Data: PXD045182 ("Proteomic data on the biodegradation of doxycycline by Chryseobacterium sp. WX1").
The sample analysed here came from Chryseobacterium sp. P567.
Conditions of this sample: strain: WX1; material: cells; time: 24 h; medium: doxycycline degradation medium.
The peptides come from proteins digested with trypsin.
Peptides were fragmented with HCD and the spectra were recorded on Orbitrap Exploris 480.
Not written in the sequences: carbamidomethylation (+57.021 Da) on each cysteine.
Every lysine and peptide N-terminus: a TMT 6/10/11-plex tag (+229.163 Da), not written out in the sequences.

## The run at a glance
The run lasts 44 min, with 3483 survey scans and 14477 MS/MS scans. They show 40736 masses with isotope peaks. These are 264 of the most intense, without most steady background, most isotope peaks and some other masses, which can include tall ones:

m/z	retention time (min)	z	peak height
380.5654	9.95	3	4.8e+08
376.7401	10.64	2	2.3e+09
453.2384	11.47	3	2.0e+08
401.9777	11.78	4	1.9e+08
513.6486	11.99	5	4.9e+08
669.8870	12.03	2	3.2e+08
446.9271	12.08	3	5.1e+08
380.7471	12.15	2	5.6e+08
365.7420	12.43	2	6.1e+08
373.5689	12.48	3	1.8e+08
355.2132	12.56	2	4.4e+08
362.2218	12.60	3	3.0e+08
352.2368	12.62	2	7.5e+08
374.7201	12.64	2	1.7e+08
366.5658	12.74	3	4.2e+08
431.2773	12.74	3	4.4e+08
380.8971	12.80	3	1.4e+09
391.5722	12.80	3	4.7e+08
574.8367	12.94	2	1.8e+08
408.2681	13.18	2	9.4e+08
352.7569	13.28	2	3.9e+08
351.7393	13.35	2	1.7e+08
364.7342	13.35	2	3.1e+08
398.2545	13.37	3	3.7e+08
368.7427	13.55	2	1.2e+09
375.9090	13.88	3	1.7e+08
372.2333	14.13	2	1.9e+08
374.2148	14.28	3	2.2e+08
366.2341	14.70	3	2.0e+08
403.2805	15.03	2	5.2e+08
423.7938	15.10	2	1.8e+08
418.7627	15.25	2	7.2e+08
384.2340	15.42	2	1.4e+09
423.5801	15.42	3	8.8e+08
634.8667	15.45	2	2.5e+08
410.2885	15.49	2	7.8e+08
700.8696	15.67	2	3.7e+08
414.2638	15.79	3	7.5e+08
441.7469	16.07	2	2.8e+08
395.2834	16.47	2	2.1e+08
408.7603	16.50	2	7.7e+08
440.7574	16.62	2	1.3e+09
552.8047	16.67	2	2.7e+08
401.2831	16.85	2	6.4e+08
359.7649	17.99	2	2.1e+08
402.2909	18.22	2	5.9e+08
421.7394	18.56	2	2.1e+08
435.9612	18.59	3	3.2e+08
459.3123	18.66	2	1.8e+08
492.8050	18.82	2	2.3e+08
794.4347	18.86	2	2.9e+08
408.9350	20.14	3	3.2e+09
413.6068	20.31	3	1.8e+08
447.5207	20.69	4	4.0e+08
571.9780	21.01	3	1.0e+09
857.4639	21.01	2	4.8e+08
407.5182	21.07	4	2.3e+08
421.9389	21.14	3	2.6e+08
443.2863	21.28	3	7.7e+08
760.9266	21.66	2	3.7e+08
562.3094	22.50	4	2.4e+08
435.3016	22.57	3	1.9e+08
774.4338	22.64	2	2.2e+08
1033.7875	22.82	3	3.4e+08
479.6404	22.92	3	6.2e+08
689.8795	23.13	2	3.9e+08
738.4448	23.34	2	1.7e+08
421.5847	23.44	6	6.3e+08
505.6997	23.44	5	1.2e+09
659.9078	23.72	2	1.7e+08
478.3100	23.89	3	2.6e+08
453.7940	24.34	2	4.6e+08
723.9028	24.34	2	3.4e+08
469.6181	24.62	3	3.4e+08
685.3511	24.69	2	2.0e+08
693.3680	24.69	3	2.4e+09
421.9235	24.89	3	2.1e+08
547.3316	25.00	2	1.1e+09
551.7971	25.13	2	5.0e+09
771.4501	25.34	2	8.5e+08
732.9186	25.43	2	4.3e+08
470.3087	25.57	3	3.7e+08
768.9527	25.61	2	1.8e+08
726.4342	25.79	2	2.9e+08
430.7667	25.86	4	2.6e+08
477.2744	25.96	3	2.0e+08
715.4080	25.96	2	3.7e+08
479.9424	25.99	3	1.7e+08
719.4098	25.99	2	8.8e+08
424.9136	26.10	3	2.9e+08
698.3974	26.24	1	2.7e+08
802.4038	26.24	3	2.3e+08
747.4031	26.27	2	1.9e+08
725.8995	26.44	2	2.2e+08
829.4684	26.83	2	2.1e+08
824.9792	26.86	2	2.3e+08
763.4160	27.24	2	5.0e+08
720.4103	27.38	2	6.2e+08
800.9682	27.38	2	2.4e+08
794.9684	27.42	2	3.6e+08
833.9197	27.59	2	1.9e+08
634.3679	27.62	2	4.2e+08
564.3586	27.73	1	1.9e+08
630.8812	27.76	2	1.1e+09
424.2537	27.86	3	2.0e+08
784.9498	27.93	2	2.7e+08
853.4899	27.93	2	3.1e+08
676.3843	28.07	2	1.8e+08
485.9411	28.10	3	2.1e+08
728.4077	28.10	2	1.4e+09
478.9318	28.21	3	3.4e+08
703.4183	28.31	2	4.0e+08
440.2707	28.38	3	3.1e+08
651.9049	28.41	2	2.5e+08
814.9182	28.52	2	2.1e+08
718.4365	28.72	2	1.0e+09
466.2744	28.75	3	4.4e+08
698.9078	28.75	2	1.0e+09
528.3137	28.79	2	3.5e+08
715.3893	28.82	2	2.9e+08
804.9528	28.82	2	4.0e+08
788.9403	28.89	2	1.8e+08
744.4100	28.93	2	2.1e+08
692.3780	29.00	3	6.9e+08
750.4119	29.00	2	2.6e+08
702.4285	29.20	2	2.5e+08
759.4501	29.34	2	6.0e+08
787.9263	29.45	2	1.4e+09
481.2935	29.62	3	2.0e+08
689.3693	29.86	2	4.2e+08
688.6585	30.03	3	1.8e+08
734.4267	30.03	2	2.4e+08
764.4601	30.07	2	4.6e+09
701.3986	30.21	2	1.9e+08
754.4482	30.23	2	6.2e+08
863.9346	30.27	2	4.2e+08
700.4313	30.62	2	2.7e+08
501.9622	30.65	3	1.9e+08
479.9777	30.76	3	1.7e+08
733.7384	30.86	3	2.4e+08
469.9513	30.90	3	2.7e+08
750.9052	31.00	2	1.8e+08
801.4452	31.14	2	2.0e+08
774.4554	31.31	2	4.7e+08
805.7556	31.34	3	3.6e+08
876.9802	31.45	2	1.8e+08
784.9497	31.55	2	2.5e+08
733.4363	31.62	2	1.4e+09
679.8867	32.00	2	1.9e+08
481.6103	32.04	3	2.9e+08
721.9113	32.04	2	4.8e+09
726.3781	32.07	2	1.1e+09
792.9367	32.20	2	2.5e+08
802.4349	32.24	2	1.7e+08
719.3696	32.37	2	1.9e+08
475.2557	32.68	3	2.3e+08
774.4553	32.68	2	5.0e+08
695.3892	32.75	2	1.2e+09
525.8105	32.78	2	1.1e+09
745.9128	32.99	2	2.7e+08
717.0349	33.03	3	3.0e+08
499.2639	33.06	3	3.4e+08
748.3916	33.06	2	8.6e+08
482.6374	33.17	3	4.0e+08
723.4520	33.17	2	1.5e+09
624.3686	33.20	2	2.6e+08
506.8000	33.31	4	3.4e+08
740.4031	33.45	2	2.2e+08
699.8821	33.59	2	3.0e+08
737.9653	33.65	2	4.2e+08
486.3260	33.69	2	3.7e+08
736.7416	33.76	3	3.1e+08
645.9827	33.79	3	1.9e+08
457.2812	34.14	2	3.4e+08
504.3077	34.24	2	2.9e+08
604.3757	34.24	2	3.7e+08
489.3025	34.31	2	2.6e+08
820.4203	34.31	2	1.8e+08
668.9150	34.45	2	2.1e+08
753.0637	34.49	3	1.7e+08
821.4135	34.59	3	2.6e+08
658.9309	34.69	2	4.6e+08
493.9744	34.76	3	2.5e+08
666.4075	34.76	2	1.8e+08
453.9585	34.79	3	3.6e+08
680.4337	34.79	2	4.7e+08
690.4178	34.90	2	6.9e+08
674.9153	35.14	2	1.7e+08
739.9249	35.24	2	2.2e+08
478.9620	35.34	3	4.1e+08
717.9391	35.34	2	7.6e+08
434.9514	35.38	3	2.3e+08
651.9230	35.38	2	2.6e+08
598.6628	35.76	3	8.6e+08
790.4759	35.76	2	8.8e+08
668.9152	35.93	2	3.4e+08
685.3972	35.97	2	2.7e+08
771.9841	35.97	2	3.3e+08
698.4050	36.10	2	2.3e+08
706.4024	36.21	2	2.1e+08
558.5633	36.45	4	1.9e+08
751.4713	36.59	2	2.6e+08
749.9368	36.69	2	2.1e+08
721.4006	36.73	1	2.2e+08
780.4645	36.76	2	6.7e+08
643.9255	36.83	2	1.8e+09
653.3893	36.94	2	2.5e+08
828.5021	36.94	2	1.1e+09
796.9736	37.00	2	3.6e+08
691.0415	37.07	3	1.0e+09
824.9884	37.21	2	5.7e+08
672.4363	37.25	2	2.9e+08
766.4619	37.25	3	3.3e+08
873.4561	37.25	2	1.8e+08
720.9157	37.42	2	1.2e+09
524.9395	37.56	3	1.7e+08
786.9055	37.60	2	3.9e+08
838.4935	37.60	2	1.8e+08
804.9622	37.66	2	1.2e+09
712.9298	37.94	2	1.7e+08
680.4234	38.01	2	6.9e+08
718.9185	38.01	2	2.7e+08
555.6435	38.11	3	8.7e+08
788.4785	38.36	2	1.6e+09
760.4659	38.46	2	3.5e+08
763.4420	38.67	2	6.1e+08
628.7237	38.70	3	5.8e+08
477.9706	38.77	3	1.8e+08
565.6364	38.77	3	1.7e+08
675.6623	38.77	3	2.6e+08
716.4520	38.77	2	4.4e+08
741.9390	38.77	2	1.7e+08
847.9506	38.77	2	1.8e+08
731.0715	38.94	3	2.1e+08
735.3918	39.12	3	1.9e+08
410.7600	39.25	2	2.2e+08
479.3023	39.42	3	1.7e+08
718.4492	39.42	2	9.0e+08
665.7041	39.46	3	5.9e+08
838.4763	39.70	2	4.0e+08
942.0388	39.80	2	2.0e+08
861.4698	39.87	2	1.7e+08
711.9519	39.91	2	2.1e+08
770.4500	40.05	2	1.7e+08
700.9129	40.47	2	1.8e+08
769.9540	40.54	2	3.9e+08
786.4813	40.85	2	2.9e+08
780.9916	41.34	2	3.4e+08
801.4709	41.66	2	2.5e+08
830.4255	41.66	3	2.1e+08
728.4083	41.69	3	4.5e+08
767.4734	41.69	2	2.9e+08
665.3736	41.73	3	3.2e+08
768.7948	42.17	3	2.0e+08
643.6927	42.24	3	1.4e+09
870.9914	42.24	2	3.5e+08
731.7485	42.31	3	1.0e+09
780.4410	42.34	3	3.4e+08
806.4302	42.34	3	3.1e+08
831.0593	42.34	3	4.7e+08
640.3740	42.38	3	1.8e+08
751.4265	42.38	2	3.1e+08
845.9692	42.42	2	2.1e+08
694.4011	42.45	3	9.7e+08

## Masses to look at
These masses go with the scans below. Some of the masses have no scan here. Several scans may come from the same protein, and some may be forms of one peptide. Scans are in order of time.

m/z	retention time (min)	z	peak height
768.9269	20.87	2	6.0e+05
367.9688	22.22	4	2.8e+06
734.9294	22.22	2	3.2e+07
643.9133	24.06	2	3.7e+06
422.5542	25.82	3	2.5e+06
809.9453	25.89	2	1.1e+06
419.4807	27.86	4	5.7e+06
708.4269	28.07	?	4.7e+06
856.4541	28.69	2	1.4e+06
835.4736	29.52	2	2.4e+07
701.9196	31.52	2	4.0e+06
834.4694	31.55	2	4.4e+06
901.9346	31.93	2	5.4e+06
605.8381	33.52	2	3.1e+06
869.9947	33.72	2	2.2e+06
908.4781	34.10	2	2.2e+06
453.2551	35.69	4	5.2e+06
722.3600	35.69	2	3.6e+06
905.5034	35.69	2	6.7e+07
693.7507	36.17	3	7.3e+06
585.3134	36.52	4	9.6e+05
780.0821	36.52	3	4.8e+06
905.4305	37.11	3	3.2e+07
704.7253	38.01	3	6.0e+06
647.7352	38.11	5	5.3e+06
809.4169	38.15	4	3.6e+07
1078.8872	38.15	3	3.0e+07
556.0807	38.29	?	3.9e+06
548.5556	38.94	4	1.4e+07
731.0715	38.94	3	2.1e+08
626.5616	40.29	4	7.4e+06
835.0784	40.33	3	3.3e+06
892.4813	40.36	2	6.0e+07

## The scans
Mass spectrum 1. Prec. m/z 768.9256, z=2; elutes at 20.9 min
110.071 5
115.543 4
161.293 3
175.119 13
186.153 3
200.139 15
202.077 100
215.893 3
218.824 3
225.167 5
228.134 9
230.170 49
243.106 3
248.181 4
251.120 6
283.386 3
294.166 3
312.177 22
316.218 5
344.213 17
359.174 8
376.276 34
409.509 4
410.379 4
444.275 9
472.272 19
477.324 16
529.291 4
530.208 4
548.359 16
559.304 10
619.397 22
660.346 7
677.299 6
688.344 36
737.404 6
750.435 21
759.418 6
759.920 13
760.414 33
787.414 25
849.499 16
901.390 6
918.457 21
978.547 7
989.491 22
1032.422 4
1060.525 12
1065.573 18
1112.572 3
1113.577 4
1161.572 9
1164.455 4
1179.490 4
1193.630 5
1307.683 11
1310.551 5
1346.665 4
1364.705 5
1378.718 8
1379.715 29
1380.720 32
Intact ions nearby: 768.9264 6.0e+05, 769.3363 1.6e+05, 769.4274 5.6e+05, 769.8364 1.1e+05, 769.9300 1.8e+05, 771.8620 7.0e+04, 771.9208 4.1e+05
Fragment matches: y1 +K (376.28), y2 +T (477.32), y3 +A (548.36), y4 +A (619.40), y5 +M (750.44), y6 +V (849.50), y7 +E (978.55), y8 +S (1065.57), y9 +Q (1193.63), b1 +N (344.21), b2 +Q (472.27), b3 +S (559.30), b4 +E (688.34), b5 +V (787.41), b6 +M (918.46), b7 +A (989.49), b8 +A (1060.53), b9 +T (1161.57), a1 (316.22), a2 (444.28), a4 (660.35), a5 (759.42), prec-H2O^2 (759.92), prec-NH3^2 (760.41), intact tag (230.17)
Peptide: NQSEVMAATK
Certainty: 99%
Not ruled out: n/a

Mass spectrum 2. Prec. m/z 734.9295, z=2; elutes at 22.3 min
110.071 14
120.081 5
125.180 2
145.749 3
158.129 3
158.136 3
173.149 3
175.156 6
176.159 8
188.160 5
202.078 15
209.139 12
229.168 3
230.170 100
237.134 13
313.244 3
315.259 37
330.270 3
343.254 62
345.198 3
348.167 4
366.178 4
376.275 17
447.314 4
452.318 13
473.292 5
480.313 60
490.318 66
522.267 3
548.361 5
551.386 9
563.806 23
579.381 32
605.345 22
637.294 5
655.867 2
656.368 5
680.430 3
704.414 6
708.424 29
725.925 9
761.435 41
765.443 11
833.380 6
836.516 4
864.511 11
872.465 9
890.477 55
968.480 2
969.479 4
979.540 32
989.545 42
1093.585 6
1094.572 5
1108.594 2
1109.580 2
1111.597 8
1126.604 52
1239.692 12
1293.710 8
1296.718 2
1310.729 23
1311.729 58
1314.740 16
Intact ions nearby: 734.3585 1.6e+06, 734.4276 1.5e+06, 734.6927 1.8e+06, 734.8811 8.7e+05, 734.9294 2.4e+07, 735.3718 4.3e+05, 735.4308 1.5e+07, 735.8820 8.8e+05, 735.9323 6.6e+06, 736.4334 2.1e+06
Fragment matches: y1 +K (376.28), y2 +N (490.32), y3 +D (605.35), y4 +V (704.41), y5 +G (761.44), y6 +E (890.48), y7 +V (989.55), y8 +H (1126.60), y8^2 (563.81), b1 +I (343.25), b2 +H (480.31), b3 +V (579.38), b4 +E (708.42), b5 +G (765.44), b6 +V (864.51), b7 +D (979.54), b8 +N (1093.59), y2-NH3 (473.29), y6-H2O (872.47), y8-H2O (1108.59), y8-NH3 (1109.58), a1 (315.26), a2 (452.32), a3 (551.39), a4 (680.43), a6 (836.52), prec-H2O^2 (725.93), int. HV-CO (209.14), int. HV (237.13), int. HVE-H2O (348.17), int. HVE (366.18), immonium H (110.07), intact tag (230.17)
Peptide: IHVEGVDNK
Certainty: 99%
Not ruled out: n/a

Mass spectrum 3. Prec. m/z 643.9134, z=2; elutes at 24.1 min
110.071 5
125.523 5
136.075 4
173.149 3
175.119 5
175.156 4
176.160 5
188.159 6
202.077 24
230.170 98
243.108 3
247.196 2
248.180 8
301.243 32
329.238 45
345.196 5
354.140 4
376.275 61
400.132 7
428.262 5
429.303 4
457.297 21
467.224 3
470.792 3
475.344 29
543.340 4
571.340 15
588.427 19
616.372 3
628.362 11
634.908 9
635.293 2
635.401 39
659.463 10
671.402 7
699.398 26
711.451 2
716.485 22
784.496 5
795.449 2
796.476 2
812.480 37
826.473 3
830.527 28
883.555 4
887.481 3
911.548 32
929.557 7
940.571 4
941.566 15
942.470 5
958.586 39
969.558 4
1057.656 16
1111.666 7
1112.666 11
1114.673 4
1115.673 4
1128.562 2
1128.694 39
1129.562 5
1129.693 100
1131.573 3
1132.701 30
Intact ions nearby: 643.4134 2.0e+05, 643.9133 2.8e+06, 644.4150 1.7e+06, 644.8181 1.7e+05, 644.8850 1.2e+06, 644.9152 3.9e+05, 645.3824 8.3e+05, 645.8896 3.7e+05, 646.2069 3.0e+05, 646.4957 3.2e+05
Fragment matches: y1 +K (376.28), y2 +V (475.34), y3 +I (588.43), y4 +A (659.46), y5 +G (716.49), y6 +N (830.53), y7 +Q (958.59), b1 +V (329.24), b2 +Q (457.30), b3 +N (571.34), b4 +G (628.36), b5 +A (699.40), b6 +I (812.48), b7 +V (911.55), y7-NH3 (941.57), b6-NH3 (795.45), a1 (301.24), a2 (429.30), a3 (543.34), a5 (671.40), a7 (883.56), prec-H2O^2 (634.91), prec-NH3^2 (635.40), int. QN (243.11), intact tag (230.17)
Peptide: VQNGAIVK
Certainty: 50%
Not ruled out: VQNGALVK (50%)
These differ only by I and L, which have the same mass.

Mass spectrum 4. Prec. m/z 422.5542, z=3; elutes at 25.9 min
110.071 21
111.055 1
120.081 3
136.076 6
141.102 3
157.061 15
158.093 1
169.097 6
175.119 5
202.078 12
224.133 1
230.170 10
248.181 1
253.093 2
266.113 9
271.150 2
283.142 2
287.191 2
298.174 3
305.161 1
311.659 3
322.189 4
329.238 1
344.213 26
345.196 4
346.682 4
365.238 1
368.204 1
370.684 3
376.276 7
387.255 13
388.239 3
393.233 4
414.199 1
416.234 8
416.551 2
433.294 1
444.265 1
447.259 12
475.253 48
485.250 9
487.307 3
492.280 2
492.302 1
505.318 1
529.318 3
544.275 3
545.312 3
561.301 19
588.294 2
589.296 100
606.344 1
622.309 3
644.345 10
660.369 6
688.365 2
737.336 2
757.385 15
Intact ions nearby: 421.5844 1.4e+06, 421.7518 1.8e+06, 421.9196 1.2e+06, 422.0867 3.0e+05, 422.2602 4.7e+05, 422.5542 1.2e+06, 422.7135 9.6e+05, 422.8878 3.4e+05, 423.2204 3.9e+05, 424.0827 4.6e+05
Fragment matches: y1 +R (175.12), y2 +F (322.19), y3 +Y (485.25), y4 +H (622.31), y4^2 (311.66), y5 +D (737.34), b1 +N[Deamidated] (345.20), b2 +A (416.23), b3 +I (529.32), b4 +D (644.35), y1-NH3 (158.09), y2-NH3 (305.16), a2 (388.24), prec-H2O^3 (416.55), immonium H (110.07), immonium F (120.08), immonium Y (136.08), intact tag (230.17)
Peptide: N[Deamidated]AIDHYFR
Certainty: 90%
Not ruled out: n/a

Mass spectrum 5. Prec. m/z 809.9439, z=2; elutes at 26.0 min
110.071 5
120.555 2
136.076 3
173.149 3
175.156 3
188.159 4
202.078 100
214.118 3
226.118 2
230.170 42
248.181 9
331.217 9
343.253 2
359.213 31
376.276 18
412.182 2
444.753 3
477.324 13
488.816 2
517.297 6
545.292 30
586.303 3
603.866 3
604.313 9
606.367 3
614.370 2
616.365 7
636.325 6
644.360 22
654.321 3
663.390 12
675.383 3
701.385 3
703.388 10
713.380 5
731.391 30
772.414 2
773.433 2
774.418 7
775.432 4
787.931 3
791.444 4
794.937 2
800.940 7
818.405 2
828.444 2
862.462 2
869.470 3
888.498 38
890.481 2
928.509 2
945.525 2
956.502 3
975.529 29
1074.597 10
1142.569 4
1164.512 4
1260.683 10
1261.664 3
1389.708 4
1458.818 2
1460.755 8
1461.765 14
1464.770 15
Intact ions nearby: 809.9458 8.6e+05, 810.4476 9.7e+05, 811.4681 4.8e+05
Fragment matches: y1 +K (376.28), y2 +T (477.32), y3 +E (606.37), y4 +G (663.39), y5 +Q (791.44), y6 +P (888.50), y6^2 (444.75), y7 +S (975.53), y8 +V (1074.60), y9 +W (1260.68), b1 +E (359.21), b2 +W (545.29), b3 +V (644.36), b4 +S (731.39), b5 +P (828.44), b6 +Q (956.50), b8 +GE (1142.57), y5-H2O (773.43), y5-NH3 (774.42), b4-H2O (713.38), a1 (331.22), a2 (517.30), a3 (616.37), a6 (928.51), prec-H2O^2 (800.94), int. PQ (226.12), int. PQGE (412.18), intact tag (230.17)
Peptide: EWVSPQGETK
Certainty: 99%
Not ruled out: n/a

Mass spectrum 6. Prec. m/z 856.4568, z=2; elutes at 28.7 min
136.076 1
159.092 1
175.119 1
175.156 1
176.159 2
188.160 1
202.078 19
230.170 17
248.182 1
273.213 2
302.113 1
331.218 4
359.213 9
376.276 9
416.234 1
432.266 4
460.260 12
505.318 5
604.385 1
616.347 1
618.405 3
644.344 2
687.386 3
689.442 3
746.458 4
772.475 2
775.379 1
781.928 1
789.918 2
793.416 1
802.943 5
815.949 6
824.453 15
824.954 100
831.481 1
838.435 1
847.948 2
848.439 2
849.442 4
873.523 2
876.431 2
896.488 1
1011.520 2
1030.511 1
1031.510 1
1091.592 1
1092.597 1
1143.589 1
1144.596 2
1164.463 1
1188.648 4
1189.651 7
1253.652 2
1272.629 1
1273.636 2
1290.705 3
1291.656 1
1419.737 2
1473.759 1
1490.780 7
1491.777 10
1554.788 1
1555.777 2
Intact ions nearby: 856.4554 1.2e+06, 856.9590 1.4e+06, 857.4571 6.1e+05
Fragment matches: y1 +K (376.28), y2 +E (505.32), y3 +L (618.41), y4 +A (689.44), b1 +E (359.21), b2 +T (460.26), b4 +PS (644.34), b5 +M (775.38), b6 +T (876.43), y5-CH4SO (772.48), y6-CH4SO (873.52), y8-CH4SO (1091.59), y9-CH4SO (1188.65), b8-CH4SO (1030.51), b9-CH4SO (1143.59), b10-CH4SO (1272.63), a1 (331.22), a2 (432.27), a4 (616.35), a6 (848.44), prec-CH4SO^2 (824.45), prec-NH3^2 (847.95), intact tag (230.17), y8-CH4SO 13C (1092.60), b9-CH4SO 13C (1144.60), b10-CH4SO 13C (1273.64)
Peptide: ETPSMTM[Oxidation]ALEK
Certainty: 98%
Not ruled out: n/a

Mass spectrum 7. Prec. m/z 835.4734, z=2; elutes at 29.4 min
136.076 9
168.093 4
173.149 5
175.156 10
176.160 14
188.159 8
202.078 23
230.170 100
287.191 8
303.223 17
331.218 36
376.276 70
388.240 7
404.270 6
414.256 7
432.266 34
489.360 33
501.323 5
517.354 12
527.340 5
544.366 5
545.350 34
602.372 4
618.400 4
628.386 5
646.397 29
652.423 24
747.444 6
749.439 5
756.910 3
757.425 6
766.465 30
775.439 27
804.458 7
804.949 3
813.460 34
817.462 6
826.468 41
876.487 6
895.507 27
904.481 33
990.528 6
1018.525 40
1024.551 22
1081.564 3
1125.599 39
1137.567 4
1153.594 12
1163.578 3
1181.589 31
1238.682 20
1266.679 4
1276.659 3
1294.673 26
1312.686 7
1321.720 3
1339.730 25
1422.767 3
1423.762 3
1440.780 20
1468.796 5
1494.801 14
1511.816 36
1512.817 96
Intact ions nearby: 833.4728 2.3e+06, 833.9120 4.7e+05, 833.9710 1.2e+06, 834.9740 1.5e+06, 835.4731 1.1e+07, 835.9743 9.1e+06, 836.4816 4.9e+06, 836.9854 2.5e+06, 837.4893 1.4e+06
Fragment matches: y1 +K (376.28), y2 +L (489.36), y3 +Y (652.42), y4 +N (766.47), y5 +E (895.51), y6 +E (1024.55), y7 +T (1125.60), y8 +L (1238.68), y9 +T (1339.73), b1 +T (331.22), b2 +T (432.27), b3 +L (545.35), b4 +T (646.40), b5 +E (775.44), b6 +E (904.48), b7 +N (1018.53), b8 +Y (1181.59), b9 +L (1294.67), y4-NH3 (749.44), y9-H2O (1321.72), b2-H2O (414.26), b3-H2O (527.34), b4-H2O (628.39), b5-H2O (757.43), b8-H2O (1163.58), b9-H2O (1276.66), a1 (303.22), a2 (404.27), a3 (517.35), a4 (618.40), a5 (747.44), a6 (876.49), a7 (990.53), a8 (1153.59), a9 (1266.68), prec-H2O^2 (826.47), immonium Y (136.08), intact tag (230.17)
Peptide: TTLTEENYLK
Certainty: 99%
Not ruled out: n/a

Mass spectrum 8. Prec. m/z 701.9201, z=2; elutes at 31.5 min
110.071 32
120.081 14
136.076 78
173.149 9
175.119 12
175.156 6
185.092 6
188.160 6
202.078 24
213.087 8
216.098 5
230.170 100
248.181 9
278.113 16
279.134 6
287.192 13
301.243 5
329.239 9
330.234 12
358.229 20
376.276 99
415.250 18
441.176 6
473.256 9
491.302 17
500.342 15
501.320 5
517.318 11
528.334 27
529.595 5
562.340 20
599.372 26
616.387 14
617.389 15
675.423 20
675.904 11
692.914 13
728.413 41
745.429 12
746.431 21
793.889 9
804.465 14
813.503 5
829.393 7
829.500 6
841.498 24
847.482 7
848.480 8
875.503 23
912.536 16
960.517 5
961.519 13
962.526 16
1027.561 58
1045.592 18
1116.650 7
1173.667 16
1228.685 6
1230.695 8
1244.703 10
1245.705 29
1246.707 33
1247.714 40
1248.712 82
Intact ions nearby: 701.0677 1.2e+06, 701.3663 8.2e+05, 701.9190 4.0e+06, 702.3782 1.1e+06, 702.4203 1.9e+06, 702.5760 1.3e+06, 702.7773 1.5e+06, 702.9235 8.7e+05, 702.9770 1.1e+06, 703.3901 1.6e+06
Fragment matches: y1 +K (376.28), y2 +D (491.30), y3 +A (562.34), y4 +L (675.42), y5 +E (804.47), y6 +A (875.50), y9 +AGL (1116.65), b1 +G (287.19), b2 +A (358.23), b3 +G (415.25), b4 +L (528.33), b5 +A (599.37), b6 +E (728.41), b7 +L (841.50), b8 +A (912.54), b9 +D (1027.56), a2 (330.23), a4 (500.34), a7 (813.50), prec-H2O^2 (692.91), intact tag (230.17)
Peptide: GAGLAELADK
Certainty: 99%
Not ruled out: n/a

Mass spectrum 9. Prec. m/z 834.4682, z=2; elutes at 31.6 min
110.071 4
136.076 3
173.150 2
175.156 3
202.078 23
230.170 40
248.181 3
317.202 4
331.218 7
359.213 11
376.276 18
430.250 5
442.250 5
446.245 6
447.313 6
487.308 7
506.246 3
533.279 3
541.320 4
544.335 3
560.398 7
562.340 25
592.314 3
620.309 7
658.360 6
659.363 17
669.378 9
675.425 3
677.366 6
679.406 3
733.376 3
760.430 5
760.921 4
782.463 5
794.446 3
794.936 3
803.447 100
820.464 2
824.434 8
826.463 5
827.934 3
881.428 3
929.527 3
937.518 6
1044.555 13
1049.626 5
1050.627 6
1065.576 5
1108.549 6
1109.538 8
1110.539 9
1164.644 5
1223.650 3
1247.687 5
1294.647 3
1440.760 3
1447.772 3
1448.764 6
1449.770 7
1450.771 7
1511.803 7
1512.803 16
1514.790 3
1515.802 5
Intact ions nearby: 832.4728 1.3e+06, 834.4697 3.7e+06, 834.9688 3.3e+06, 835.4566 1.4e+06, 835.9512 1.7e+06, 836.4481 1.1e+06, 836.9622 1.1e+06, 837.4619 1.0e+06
Fragment matches: y1 +K (376.28), y2 +A (447.31), y3 +I (560.40), y4 +D (675.43), b1 +S (317.20), b2 +E (446.25), b3 +S (533.28), b4 +S (620.31), a4 (592.31), immonium Y (136.08), intact tag (230.17)
Peptide: SESSPYLDIAK
Certainty: 90%
Not ruled out: n/a

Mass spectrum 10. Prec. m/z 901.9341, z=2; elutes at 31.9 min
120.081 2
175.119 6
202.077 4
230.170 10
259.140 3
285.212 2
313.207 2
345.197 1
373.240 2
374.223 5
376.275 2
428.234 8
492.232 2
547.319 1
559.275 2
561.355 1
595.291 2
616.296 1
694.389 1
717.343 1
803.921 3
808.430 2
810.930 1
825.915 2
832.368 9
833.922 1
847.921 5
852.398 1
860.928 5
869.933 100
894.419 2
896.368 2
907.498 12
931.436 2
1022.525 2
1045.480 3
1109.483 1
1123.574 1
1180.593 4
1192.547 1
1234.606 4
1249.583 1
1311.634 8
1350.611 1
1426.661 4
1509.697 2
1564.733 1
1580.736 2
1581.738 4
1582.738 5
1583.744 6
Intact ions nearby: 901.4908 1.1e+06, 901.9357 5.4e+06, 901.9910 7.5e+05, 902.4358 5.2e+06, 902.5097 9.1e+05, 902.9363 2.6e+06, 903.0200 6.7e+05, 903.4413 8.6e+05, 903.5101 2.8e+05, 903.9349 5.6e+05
Fragment matches: y1 +R (175.12), y5 (547.32), y6 +F (694.39), y7 +N (808.43), y8 +V (907.50), y9 +D (1022.53), y10 +T (1123.57), y11 +G (1180.59), y12 +M (1311.63), y13 +D (1426.66), b2 +M[Oxidation]D (492.23), b6 (896.37), b8 +VN (1109.48), y2-NH3 (259.14), b2-CH4SO (428.23), b3-CH4SO (559.28), b4-CH4SO (616.30), b5-CH4SO (717.34), b6-CH4SO (832.37), b7-CH4SO (931.44), b8-CH4SO (1045.48), b9-CH4SO (1192.55), b11-CH4SO (1350.61), b12-H2O (1509.70), prec-CH4SO^2 (869.93), immonium F (120.08), intact tag (230.17)
Peptide: M[Oxidation]DMGTDVNFGTLTR
Certainty: 99%
Not ruled out: n/a

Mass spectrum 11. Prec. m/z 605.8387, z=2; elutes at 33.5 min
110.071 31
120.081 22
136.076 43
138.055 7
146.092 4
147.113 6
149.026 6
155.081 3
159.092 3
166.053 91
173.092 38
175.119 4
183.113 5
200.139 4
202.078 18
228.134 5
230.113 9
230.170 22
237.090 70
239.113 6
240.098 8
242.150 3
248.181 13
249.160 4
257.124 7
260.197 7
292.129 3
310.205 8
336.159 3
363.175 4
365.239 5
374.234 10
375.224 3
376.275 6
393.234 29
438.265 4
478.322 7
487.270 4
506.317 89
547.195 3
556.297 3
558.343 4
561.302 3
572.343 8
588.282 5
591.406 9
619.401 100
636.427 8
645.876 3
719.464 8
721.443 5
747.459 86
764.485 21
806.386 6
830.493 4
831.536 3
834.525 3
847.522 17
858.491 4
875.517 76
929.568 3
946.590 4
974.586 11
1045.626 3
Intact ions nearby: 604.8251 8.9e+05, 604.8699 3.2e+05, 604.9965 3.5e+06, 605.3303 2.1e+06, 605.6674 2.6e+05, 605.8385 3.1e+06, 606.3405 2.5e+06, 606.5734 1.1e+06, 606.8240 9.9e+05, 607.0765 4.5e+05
Fragment matches: y1 +M[Oxidation] (166.05), y2 +A (237.09), y3 +V (336.16), b1 +Y (393.23), b2 +L (506.32), b3 +I (619.40), b4 +Q (747.46), b5 +Q (875.52), b6 +V (974.59), b7 +A (1045.63), y2-CH4SO (173.09), b5-NH3 (858.49), a1 (365.24), a2 (478.32), a3 (591.41), a4 (719.46), a5 (847.52), a6 (946.59), int. QV-CO (200.14), int. QV (228.13), int. IQ (242.15), int. QQ (257.12), immonium Y (136.08), intact tag (230.17)
Peptide: YLIQQVAM[Oxidation]
Certainty: 99%
Not ruled out: n/a

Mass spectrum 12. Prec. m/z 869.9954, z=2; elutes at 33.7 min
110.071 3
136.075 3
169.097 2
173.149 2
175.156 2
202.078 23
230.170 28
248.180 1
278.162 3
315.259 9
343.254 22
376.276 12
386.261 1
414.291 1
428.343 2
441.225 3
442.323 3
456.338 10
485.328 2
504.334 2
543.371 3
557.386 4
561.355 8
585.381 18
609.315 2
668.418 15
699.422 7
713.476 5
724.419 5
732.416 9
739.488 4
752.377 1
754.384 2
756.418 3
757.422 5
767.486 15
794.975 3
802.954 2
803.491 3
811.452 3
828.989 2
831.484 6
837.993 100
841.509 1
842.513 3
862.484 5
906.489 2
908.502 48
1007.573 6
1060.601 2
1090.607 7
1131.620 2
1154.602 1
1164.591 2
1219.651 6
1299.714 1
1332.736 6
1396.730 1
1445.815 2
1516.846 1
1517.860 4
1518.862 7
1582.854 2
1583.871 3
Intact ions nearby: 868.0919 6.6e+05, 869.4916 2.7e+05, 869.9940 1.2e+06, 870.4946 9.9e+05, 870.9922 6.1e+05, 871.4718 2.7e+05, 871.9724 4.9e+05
Fragment matches: y1 +K (376.28), y2 +Q (504.33), y3 +G (561.36), y4 +Y (724.42), y5 +S (811.45), y6 +P (908.50), y7 +V (1007.57), y8 +M[Oxidation] (1154.60), y10 +LE (1396.73), b1 +L (343.25), b2 +L (456.34), b3 +E (585.38), b4 +M[Oxidation] (732.42), b5 +V (831.48), y8-CH4SO (1090.61), y9-CH4SO (1219.65), y10-CH4SO (1332.74), b4-CH4SO (668.42), b5-CH4SO (767.49), b10-CH4SO (1299.71), a1 (315.26), a2 (428.34), a3 (557.39), a5 (803.49), prec-CH4SO^2 (837.99), immonium Y (136.08), intact tag (230.17)
Peptide: LLEM[Oxidation]VPSYGQK
Certainty: 99%
Not ruled out: n/a

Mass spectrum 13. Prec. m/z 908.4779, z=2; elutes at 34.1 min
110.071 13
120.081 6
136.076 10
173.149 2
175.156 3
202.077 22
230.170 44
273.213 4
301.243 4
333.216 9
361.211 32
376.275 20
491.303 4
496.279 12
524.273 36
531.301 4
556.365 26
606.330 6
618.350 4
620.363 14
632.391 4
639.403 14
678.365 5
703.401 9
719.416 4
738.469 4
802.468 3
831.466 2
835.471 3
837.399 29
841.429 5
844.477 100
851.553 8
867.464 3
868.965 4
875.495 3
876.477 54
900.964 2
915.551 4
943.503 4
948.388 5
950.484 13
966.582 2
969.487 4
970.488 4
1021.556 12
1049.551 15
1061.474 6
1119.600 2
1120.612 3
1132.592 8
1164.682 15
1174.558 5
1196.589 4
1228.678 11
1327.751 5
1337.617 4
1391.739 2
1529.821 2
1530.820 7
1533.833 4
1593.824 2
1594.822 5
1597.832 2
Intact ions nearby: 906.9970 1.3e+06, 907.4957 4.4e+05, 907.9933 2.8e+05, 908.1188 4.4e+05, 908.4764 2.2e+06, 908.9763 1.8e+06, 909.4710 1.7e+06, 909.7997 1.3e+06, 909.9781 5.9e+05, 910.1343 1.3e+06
Fragment matches: y1 +K (376.28), y3 +PM[Oxidation] (620.36), b1 +M (361.21), b2 +Y (524.27), b5 +PTD (837.40), b6 +L (950.48), b7 +V (1049.55), b8 +M[Oxidation] (1196.59), y3-CH4SO (556.37), y4-CH4SO (703.40), y5-CH4SO (802.47), y6-CH4SO (915.55), y9-CH4SO (1228.68), y10-CH4SO (1391.74), b8-CH4SO (1132.59), a1 (333.22), a2 (496.28), a7 (1021.56), prec-CH4SO^2 (876.48), immonium Y (136.08), intact tag (230.17)
Peptide: MYPTDLVM[Oxidation]PM[Oxidation]K
Certainty: 99%
Not ruled out: n/a

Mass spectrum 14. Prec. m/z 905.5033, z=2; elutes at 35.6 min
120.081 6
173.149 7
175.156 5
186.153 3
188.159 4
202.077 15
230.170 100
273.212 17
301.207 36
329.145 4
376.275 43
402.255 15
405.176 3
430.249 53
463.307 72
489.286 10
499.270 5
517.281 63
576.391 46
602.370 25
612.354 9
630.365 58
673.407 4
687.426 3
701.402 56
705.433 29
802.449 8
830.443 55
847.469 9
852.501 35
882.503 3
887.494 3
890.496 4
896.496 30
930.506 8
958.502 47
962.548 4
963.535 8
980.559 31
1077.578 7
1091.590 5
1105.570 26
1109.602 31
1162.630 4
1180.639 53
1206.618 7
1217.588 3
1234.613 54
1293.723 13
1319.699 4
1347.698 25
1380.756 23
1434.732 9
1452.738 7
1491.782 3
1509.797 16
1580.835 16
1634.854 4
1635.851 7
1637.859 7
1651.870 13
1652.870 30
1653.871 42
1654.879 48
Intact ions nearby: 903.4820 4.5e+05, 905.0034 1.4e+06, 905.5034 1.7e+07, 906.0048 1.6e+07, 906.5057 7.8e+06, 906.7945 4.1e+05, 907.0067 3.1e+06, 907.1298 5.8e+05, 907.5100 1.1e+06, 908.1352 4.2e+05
Fragment matches: y1 +K (376.28), y2 +S (463.31), y3 +I (576.39), y4 +E (705.43), y5 +F (852.50), y6 +Q (980.56), y7 +E (1109.60), y8 +A (1180.64), y9 +I (1293.72), y10 +S (1380.76), y11 +E (1509.80), b1 +A (301.21), b2 +E (430.25), b3 +S (517.28), b4 +I (630.37), b5 +A (701.40), b6 +E (830.44), b7 +Q (958.50), b8 +F (1105.57), b9 +E (1234.61), b10 +I (1347.70), b11 +S (1434.73), y4-H2O (687.43), y6-H2O (962.55), y6-NH3 (963.54), y7-H2O (1091.59), y8-H2O (1162.63), y11-H2O (1491.78), b3-H2O (499.27), b4-H2O (612.35), b9-NH3 (1217.59), a1 (273.21), a2 (402.26), a3 (489.29), a4 (602.37), a5 (673.41), a6 (802.45), a7 (930.51), a8 (1077.58), a9 (1206.62), a10 (1319.70), prec-H2O^2 (896.50), int. AEQ (329.15), int. EQF (405.18), immonium F (120.08), intact tag (230.17)
Peptide: AESIAEQFEISK
Certainty: 99%
Not ruled out: n/a

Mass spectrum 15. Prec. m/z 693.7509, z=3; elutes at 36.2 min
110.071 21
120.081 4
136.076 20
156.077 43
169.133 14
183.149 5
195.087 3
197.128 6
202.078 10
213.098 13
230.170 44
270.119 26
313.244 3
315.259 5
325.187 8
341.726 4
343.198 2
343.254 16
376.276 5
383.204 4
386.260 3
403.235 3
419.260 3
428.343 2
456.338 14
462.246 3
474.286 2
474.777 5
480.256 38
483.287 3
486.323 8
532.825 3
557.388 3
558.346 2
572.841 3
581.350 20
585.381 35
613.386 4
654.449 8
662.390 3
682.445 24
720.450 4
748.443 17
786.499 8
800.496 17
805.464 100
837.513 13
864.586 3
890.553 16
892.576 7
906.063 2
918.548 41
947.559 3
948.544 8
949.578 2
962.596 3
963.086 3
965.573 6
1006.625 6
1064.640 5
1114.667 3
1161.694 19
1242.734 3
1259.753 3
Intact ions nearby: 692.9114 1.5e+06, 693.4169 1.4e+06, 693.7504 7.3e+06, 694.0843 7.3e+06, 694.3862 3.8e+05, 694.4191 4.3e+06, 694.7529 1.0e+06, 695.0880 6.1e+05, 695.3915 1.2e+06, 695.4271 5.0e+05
Fragment matches: y1 +H (156.08), y2 +G (213.10), y3 +G (270.12), y4 +I (383.20), y5 +P (480.26), y6 +K (837.51), y6^2 (419.26), y7 +Q (965.57), y7^2 (483.29), y8 +V (1064.64), y8^2 (532.83), y9 +P (1161.69), y9^2 (581.35), b1 +L (343.25), b2 +I (456.34), b3 +E (585.38), b4 +Y (748.44), b5 +G (805.46), b6 +I (918.55), b8 +PV (1114.67), b9 +Q (1242.73), b10^2 +K (800.50), y2-H2O (195.09), y7-NH3 (948.54), y7-NH3^2 (474.78), y9-NH3^2 (572.84), a1 (315.26), a2 (428.34), a3 (557.39), a4 (720.45), a6 (890.55), int. PV-CO (169.13), int. PV (197.13), int. PVQ (325.19), int. QK (486.32), int. PVQK (682.45), int. PVQKPI (892.58), immonium H (110.07), immonium Y (136.08), intact tag (230.17)
Peptide: LIEYGIPVQKPIGGH
Certainty: 99%
Not ruled out: n/a

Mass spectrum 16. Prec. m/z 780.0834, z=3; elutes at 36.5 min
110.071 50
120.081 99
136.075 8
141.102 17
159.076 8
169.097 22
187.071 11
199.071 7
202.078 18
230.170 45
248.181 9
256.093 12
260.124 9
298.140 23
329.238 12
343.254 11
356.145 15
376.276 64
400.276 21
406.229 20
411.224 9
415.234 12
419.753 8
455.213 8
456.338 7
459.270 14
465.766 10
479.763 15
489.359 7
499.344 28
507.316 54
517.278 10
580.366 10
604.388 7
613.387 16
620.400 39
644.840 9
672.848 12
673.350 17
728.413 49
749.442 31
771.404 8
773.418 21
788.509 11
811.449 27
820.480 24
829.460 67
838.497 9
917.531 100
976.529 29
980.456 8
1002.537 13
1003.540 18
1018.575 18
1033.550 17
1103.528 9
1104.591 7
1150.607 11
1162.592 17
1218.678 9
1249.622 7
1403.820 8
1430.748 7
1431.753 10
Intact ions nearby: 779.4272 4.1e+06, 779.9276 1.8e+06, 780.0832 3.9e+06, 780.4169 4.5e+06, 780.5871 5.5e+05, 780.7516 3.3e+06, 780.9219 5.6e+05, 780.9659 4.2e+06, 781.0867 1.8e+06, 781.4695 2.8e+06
Fragment matches: y1 +K (376.28), y2 +M (507.32), y3 +L (620.40), y4 +E (749.44), y5 +A (820.48), y6 +P (917.53), y6^2 (459.27), y7 +T (1018.58), b1 +V (329.24), b2 +A (400.28), b3 +V (499.34), b4 +N (613.39), b5 +D (728.41), b6 +T (829.46), b7 +F (976.53), b8 +G (1033.55), b9 +E (1162.59), b10 +S (1249.62), y10-NH3^2 (644.84), y11-H2O^2 (672.85), y11-NH3^2 (673.35), b6-H2O (811.45), int. PA-CO (141.10), int. SA (159.08), int. PA (169.10), int. GE (187.07), int. SAT (260.12), int. PAE (298.14), int. PAEL (411.22), immonium F (120.08), intact tag (230.17)
Peptide: VAVNDTFGESATPAELMK
Certainty: 99%
Not ruled out: n/a

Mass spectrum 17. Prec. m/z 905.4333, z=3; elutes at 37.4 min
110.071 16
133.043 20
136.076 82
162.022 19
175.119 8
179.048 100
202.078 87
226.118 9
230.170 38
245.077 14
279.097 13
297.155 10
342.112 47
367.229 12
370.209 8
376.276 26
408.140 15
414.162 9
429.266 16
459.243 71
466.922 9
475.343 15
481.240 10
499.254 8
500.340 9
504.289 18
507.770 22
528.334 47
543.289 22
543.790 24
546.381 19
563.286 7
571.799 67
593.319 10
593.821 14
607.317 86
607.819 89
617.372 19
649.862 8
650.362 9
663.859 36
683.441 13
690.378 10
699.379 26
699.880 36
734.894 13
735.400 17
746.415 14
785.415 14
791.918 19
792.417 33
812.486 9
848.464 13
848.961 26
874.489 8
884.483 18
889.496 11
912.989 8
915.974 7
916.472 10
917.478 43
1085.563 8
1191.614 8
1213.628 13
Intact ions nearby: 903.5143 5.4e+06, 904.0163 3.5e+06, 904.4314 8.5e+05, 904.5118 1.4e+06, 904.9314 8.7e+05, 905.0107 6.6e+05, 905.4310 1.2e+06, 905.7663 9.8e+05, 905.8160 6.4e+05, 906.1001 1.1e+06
Fragment matches: y1 +C (179.05), y2 +Y (342.11), b1 +H (367.23), b2 +H (504.29), b3 +I (617.37), b4 +E (746.42), b6 +GN (917.48), b6^2 (459.24), b7^2 +P (507.77), b8 +A (1085.56), b8^2 (543.29), b9^2 +G (571.80), b10 +A (1213.63), b10^2 (607.32), b11^2 +I (663.86), b12^2 +A (699.38), b13^2 +A (734.89), b14^2 +N (791.92), b15^2 +L (848.46), b7-NH3^2 (499.25), b9-NH3^2 (563.29), b12-H2O^2 (690.38), int. PAG (226.12), int. DE (245.08), int. YD (279.10), int. PAGA (297.16), int. IAAN (370.21), int. YDE (408.14), immonium H (110.07), immonium C(cam) (133.04), immonium Y (136.08), intact tag (230.17), b8^2 13C (543.79), b10^2 13C (607.82), b12^2 13C (699.88), b13^2 13C (735.40), b14^2 13C (792.42), b15^2 13C (848.96)
Peptide: HHIEGNPAGAIAANLQAAYDEYC
Certainty: 99%
Not ruled out: n/a

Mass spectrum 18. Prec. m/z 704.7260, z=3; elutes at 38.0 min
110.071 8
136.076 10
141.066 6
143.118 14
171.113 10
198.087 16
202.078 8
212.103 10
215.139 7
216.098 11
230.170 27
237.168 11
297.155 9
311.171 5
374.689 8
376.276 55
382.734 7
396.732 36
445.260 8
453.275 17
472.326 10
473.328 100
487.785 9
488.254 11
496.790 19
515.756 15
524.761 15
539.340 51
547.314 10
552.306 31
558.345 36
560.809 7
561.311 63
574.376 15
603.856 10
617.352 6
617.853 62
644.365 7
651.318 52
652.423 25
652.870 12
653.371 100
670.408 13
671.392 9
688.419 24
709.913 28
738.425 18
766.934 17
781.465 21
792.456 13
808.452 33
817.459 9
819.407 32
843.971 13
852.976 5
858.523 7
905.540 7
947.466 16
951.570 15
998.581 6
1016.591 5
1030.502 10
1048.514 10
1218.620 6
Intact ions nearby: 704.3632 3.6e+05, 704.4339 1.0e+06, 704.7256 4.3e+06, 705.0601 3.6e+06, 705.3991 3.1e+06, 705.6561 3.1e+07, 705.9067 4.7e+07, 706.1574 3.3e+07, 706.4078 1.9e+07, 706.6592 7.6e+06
Fragment matches: y1 +K (376.28), y2 +Y (539.34), y3 +I (652.42), y4 +E (781.47), y6 +GL (951.57), b2 +EE (488.25), b3 +Y (651.32), b5 +PA (819.41), b6 +Q (947.47), b7 +T (1048.51), b9 +LG (1218.62), b7-H2O (1030.50), int. PAQ (297.16), immonium Y (136.08), intact tag (230.17)
Peptide: EEYPAQTLGLEIYK
Certainty: 99%
Not ruled out: n/a

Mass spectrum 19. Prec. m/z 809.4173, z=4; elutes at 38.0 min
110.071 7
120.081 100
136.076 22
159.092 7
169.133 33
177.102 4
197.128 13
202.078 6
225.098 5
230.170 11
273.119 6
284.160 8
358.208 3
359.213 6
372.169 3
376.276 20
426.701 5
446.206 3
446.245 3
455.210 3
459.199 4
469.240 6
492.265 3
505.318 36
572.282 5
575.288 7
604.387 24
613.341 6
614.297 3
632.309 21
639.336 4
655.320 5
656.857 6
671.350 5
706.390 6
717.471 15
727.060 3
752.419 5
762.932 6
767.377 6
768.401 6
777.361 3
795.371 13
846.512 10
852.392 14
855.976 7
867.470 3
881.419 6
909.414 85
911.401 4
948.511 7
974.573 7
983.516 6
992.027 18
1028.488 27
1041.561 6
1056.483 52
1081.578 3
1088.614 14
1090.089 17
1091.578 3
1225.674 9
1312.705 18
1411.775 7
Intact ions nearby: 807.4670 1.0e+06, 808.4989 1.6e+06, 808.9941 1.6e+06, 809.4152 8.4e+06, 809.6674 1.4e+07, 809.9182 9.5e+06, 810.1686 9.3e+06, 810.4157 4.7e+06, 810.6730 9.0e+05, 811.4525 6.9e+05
Fragment matches: y1 +K (376.28), y2 +E (505.32), y3 +V (604.39), y4 +L (717.47), y5 +E (846.51), y6 +Q (974.57), y7 +N (1088.61), y8 +H (1225.67), y8^2 (613.34), y9 +S (1312.71), y9^2 (656.86), y10 +V (1411.78), y10^2 (706.39), y11^2 +L (762.93), y12^2 +W (855.98), y14^2 +GQ (948.51), y15^2 +S (992.03), y16^2 +V (1041.56), y17^2 +P (1090.09), y17^3 (727.06), b1 +E (359.21), b2 +S (446.25), b3 +E (575.29), b4 +G (632.31), b5 +Y (795.37), b6 +G (852.39), b7 +G (909.41), b8 +F (1056.48), y15-NH3^2 (983.52), y17-NH3^2 (1081.58), b4-H2O (614.30), b5-H2O (777.36), a5 (767.38), a7 (881.42), a8 (1028.49), int. PV-CO (169.13), int. PV (197.13), int. SH (225.10), int. SGQ (273.12), int. PVS (284.16), int. GQW (372.17), int. SGQW (459.20), int. PVSGQ (469.24), int. PVSGQW (655.32), immonium H (110.07), immonium F (120.08), immonium Y (136.08), immonium W (159.09), intact tag (230.17)
Peptide: ESEGYGGFPVSGQWLVSHNQELVEK
Certainty: 99%
Not ruled out: n/a

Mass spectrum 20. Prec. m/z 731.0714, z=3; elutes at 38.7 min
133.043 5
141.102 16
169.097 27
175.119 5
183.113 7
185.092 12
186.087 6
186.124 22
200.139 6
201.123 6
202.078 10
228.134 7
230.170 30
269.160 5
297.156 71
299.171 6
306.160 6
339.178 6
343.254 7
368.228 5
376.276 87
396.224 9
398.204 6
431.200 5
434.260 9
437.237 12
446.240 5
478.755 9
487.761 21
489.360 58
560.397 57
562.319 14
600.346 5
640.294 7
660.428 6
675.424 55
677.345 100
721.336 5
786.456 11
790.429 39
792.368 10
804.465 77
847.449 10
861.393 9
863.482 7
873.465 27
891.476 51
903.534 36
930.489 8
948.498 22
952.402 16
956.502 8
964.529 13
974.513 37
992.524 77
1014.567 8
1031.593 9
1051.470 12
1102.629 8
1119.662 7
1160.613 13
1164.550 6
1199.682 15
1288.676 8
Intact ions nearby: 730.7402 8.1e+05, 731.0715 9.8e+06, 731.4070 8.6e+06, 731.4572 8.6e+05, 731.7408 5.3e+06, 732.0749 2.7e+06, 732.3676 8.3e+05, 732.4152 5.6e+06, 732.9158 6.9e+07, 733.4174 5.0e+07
Fragment matches: y1 +K (376.28), y2 +L (489.36), y3 +A (560.40), y4 +D (675.42), y5 +E (804.47), y6 +V (903.53), y7 +Q (1031.59), y8 +A (1102.63), y9 +P (1199.68), y9^2 (600.35), b2 +GF (434.26), b3 +Q (562.32), b4 +D (677.35), b5 +L (790.43), b6 +T (891.48), b7 +T (992.52), b9 +PA (1160.61), b10 +Q (1288.68), y5-H2O (786.46), y7-NH3 (1014.57), b6-H2O (873.47), b7-H2O (974.51), a6 (863.48), a7 (964.53), int. PA-CO (141.10), int. PA (169.10), int. QV-CO (200.14), int. QV (228.13), int. PAQ (297.16), int. AQV (299.17), int. PAQV (396.22), int. TPAQ (398.20), int. PAQVED (640.29), intact tag (230.17)
Peptide: GFQDLTTPAQVEDALK
Certainty: 99%
Not ruled out: n/a

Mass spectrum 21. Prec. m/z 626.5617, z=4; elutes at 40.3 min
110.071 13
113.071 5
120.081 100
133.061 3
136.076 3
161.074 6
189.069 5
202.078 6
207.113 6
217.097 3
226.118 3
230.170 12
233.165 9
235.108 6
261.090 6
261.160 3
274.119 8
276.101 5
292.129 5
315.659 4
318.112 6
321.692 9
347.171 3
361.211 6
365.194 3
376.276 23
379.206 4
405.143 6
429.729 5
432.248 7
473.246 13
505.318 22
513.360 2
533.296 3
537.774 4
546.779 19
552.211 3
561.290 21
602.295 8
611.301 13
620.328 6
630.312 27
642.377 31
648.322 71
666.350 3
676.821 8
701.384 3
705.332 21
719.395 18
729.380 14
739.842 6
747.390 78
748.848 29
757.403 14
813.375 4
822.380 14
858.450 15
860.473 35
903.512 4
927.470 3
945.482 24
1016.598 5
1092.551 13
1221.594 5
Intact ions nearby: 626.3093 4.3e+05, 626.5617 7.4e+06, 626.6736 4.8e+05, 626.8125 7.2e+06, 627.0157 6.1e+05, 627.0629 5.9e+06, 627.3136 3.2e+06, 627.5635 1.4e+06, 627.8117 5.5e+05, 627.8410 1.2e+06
Fragment matches: y1 +K (376.28), y2 +E (505.32), y3 +H (642.38), y3^2 (321.69), y4 +D (757.40), y4^2 (379.21), y5 +T (858.45), y5^2 (429.73), y6 +S (945.48), y6^2 (473.25), y7 +F (1092.55), y7^2 (546.78), y8 +E (1221.59), y8^2 (611.30), y9^2 +M (676.82), y10^2 +G (705.33), y11^2 +S (748.85), y12^2 +F (822.38), b1 +M (361.21), b2 +A (432.25), b3 +E (561.29), b4 +S (648.32), b5 +V (747.39), b6 +L (860.47), y6-H2O (927.47), y7-H2O^2 (537.77), y8-H2O^2 (602.30), y11-H2O^2 (739.84), y12-H2O^2 (813.38), b4-H2O (630.31), b5-H2O (729.38), a3 (533.30), a4 (620.33), a5 (719.40), int. GM-CO (161.07), int. GM (189.07), int. FS-CO (207.11), int. FS-H2O (217.10), int. LF-CO (233.17), int. FS (235.11), int. ME (261.09), int. LF (261.16), int. FSG-H2O (274.12), int. SGM (276.10), int. FSG (292.13), int. GME (318.11), int. SGME (405.14), immonium H (110.07), immonium F (120.08), intact tag (230.17)
Peptide: MAESVLFSGMEFSTDHEK
Certainty: 99%
Not ruled out: n/a

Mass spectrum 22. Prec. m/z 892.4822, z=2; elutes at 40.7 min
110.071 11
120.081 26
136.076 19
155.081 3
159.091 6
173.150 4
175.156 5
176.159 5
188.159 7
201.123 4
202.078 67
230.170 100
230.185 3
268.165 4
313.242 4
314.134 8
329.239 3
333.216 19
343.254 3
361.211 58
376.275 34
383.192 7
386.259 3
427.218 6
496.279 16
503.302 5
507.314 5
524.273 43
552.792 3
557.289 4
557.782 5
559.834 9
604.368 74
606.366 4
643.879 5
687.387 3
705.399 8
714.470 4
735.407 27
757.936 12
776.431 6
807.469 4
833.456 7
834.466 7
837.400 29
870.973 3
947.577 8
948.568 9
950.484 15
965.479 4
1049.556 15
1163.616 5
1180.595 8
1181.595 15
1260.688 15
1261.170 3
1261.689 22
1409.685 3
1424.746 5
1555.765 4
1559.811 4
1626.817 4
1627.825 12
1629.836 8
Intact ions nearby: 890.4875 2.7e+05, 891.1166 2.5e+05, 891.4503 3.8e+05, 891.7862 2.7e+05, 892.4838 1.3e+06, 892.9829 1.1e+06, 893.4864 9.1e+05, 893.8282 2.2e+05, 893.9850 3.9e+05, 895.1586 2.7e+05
Against scan 13, the neutral mass is about 31.99 Da lighter. The peaks in common include that scan's b1, b2, b5, b6, b7 and y1.
Fragment matches: y1 +K (376.28), y2 +M (507.31), y3 +P (604.37), y4 +M (735.41), y9 (1260.69), b1 +M (361.21), b2 +Y (524.27), b5 +PTD (837.40), b6 +L (950.48), b7 +V (1049.56), b8 +M (1180.60), a1 (333.22), a2 (496.28), int. PTD (314.13), int. PTDL (427.22), immonium Y (136.08), intact tag (230.17), y9 13C (1261.69)
Peptide: MYPTDLVMPMK
Certainty: 99%
Not ruled out: n/a

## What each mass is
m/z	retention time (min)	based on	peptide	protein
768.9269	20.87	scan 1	NQSEVMAATK	mqo
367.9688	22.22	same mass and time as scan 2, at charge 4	IHVEGVDNK	Uroporphyrinogen-III synthase (A0A411DUC1)
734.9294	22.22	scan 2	IHVEGVDNK	Uroporphyrinogen-III synthase (A0A411DUC1)
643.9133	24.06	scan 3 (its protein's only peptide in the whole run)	VQNGAIVK (I or L uncertain)	Uncharacterized protein (A0AAD0YVU4) (rests on one peptide)
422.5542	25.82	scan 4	N[Deamidated]AIDHYFR	Uroporphyrinogen-III synthase (A0A411DUC1)
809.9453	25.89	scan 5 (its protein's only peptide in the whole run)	EWVSPQGETK	DUF3127 domain-containing protein (A0A411DS75) (rests on one peptide)
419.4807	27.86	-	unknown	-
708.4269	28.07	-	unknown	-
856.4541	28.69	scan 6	ETPSMTM[Oxidation]ALEK	Uroporphyrinogen-III synthase (A0A411DUC1)
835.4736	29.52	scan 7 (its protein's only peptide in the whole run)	TTLTEENYLK	Transcriptional regulator MntR (A0A411DMW8) (rests on one peptide)
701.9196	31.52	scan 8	GAGLAELADK	Transketolase family protein (A0A411DQ10)
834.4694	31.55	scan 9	SESSPYLDIAK	Uroporphyrinogen-III synthase (A0A411DUC1)
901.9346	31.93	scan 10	M[Oxidation]DMGTDVNFGTLTR	mqo
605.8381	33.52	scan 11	YLIQQVAM[Oxidation]	mqo
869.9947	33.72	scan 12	LLEM[Oxidation]VPSYGQK	mqo
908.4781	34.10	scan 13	MYPTDLVM[Oxidation]PM[Oxidation]K	BrxA/BrxB family bacilliredoxin (A0A1Z3W628)
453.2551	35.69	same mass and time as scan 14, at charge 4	AESIAEQFEISK	mqo
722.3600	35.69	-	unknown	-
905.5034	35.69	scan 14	AESIAEQFEISK	mqo
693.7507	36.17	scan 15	LIEYGIPVQKPIGGH	Tryptophanase (A0A3G5YXF0)
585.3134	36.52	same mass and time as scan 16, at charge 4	VAVNDTFGESATPAELMK	Transketolase family protein (A0A411DQ10)
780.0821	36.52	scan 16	VAVNDTFGESATPAELMK	Transketolase family protein (A0A411DQ10)
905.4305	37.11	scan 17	HHIEGNPAGAIAANLQAAYDEYC	BrxA/BrxB family bacilliredoxin (A0A1Z3W628)
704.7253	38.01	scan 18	EEYPAQTLGLEIYK	Tryptophanase (A0A3G5YXF0)
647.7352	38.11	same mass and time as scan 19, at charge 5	ESEGYGGFPVSGQWLVSHNQELVEK	mqo
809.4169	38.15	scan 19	ESEGYGGFPVSGQWLVSHNQELVEK	mqo
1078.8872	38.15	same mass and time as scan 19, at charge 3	ESEGYGGFPVSGQWLVSHNQELVEK	mqo
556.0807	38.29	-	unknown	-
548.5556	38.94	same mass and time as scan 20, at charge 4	GFQDLTTPAQVEDALK	BrxA/BrxB family bacilliredoxin (A0A1Z3W628)
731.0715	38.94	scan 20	GFQDLTTPAQVEDALK	BrxA/BrxB family bacilliredoxin (A0A1Z3W628)
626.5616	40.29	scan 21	MAESVLFSGMEFSTDHEK	mqo
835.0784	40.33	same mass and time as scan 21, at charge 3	MAESVLFSGMEFSTDHEK	mqo
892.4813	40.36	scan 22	MYPTDLVMPMK	BrxA/BrxB family bacilliredoxin (A0A1Z3W628)

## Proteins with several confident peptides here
- Scans 1, 10, 11, 12, 14, 19 and 21: 7 peptides of Probable malate:quinone oxidoreductase (mqo, A0A411DPT8, Chryseobacterium indologenes). These scans cover residues 87-98, 142-159, 172-195, 265-289, 367-374 and 468-478 of its 501 residues.
- Scans 2, 4, 6 and 9: 4 peptides of Uroporphyrinogen-III synthase (EU348_17745, A0A411DUC1, Chryseobacterium indologenes). These scans cover residues 14-24, 36-44, 65-72 and 229-239 of its 246 residues.
- Scans 8 and 16: 2 peptides of Transketolase family protein (EU348_15275, A0A411DQ10, Chryseobacterium indologenes). These scans cover residues 16-25 and 279-296 of its 314 residues.
- Scans 13, 17, 20 and 22: 3 peptides of BrxA/BrxB family bacilliredoxin (EG352_14525, A0A1Z3W628, Chryseobacterium indologenes). These scans cover residues 1-11, 18-33 and 114-136 of its 136 residues.
- Scans 15 and 18: 2 peptides of Tryptophanase (EG352_14245, A0A3G5YXF0, Chryseobacterium indologenes). These scans cover residues 330-344 and 360-373 of its 458 residues.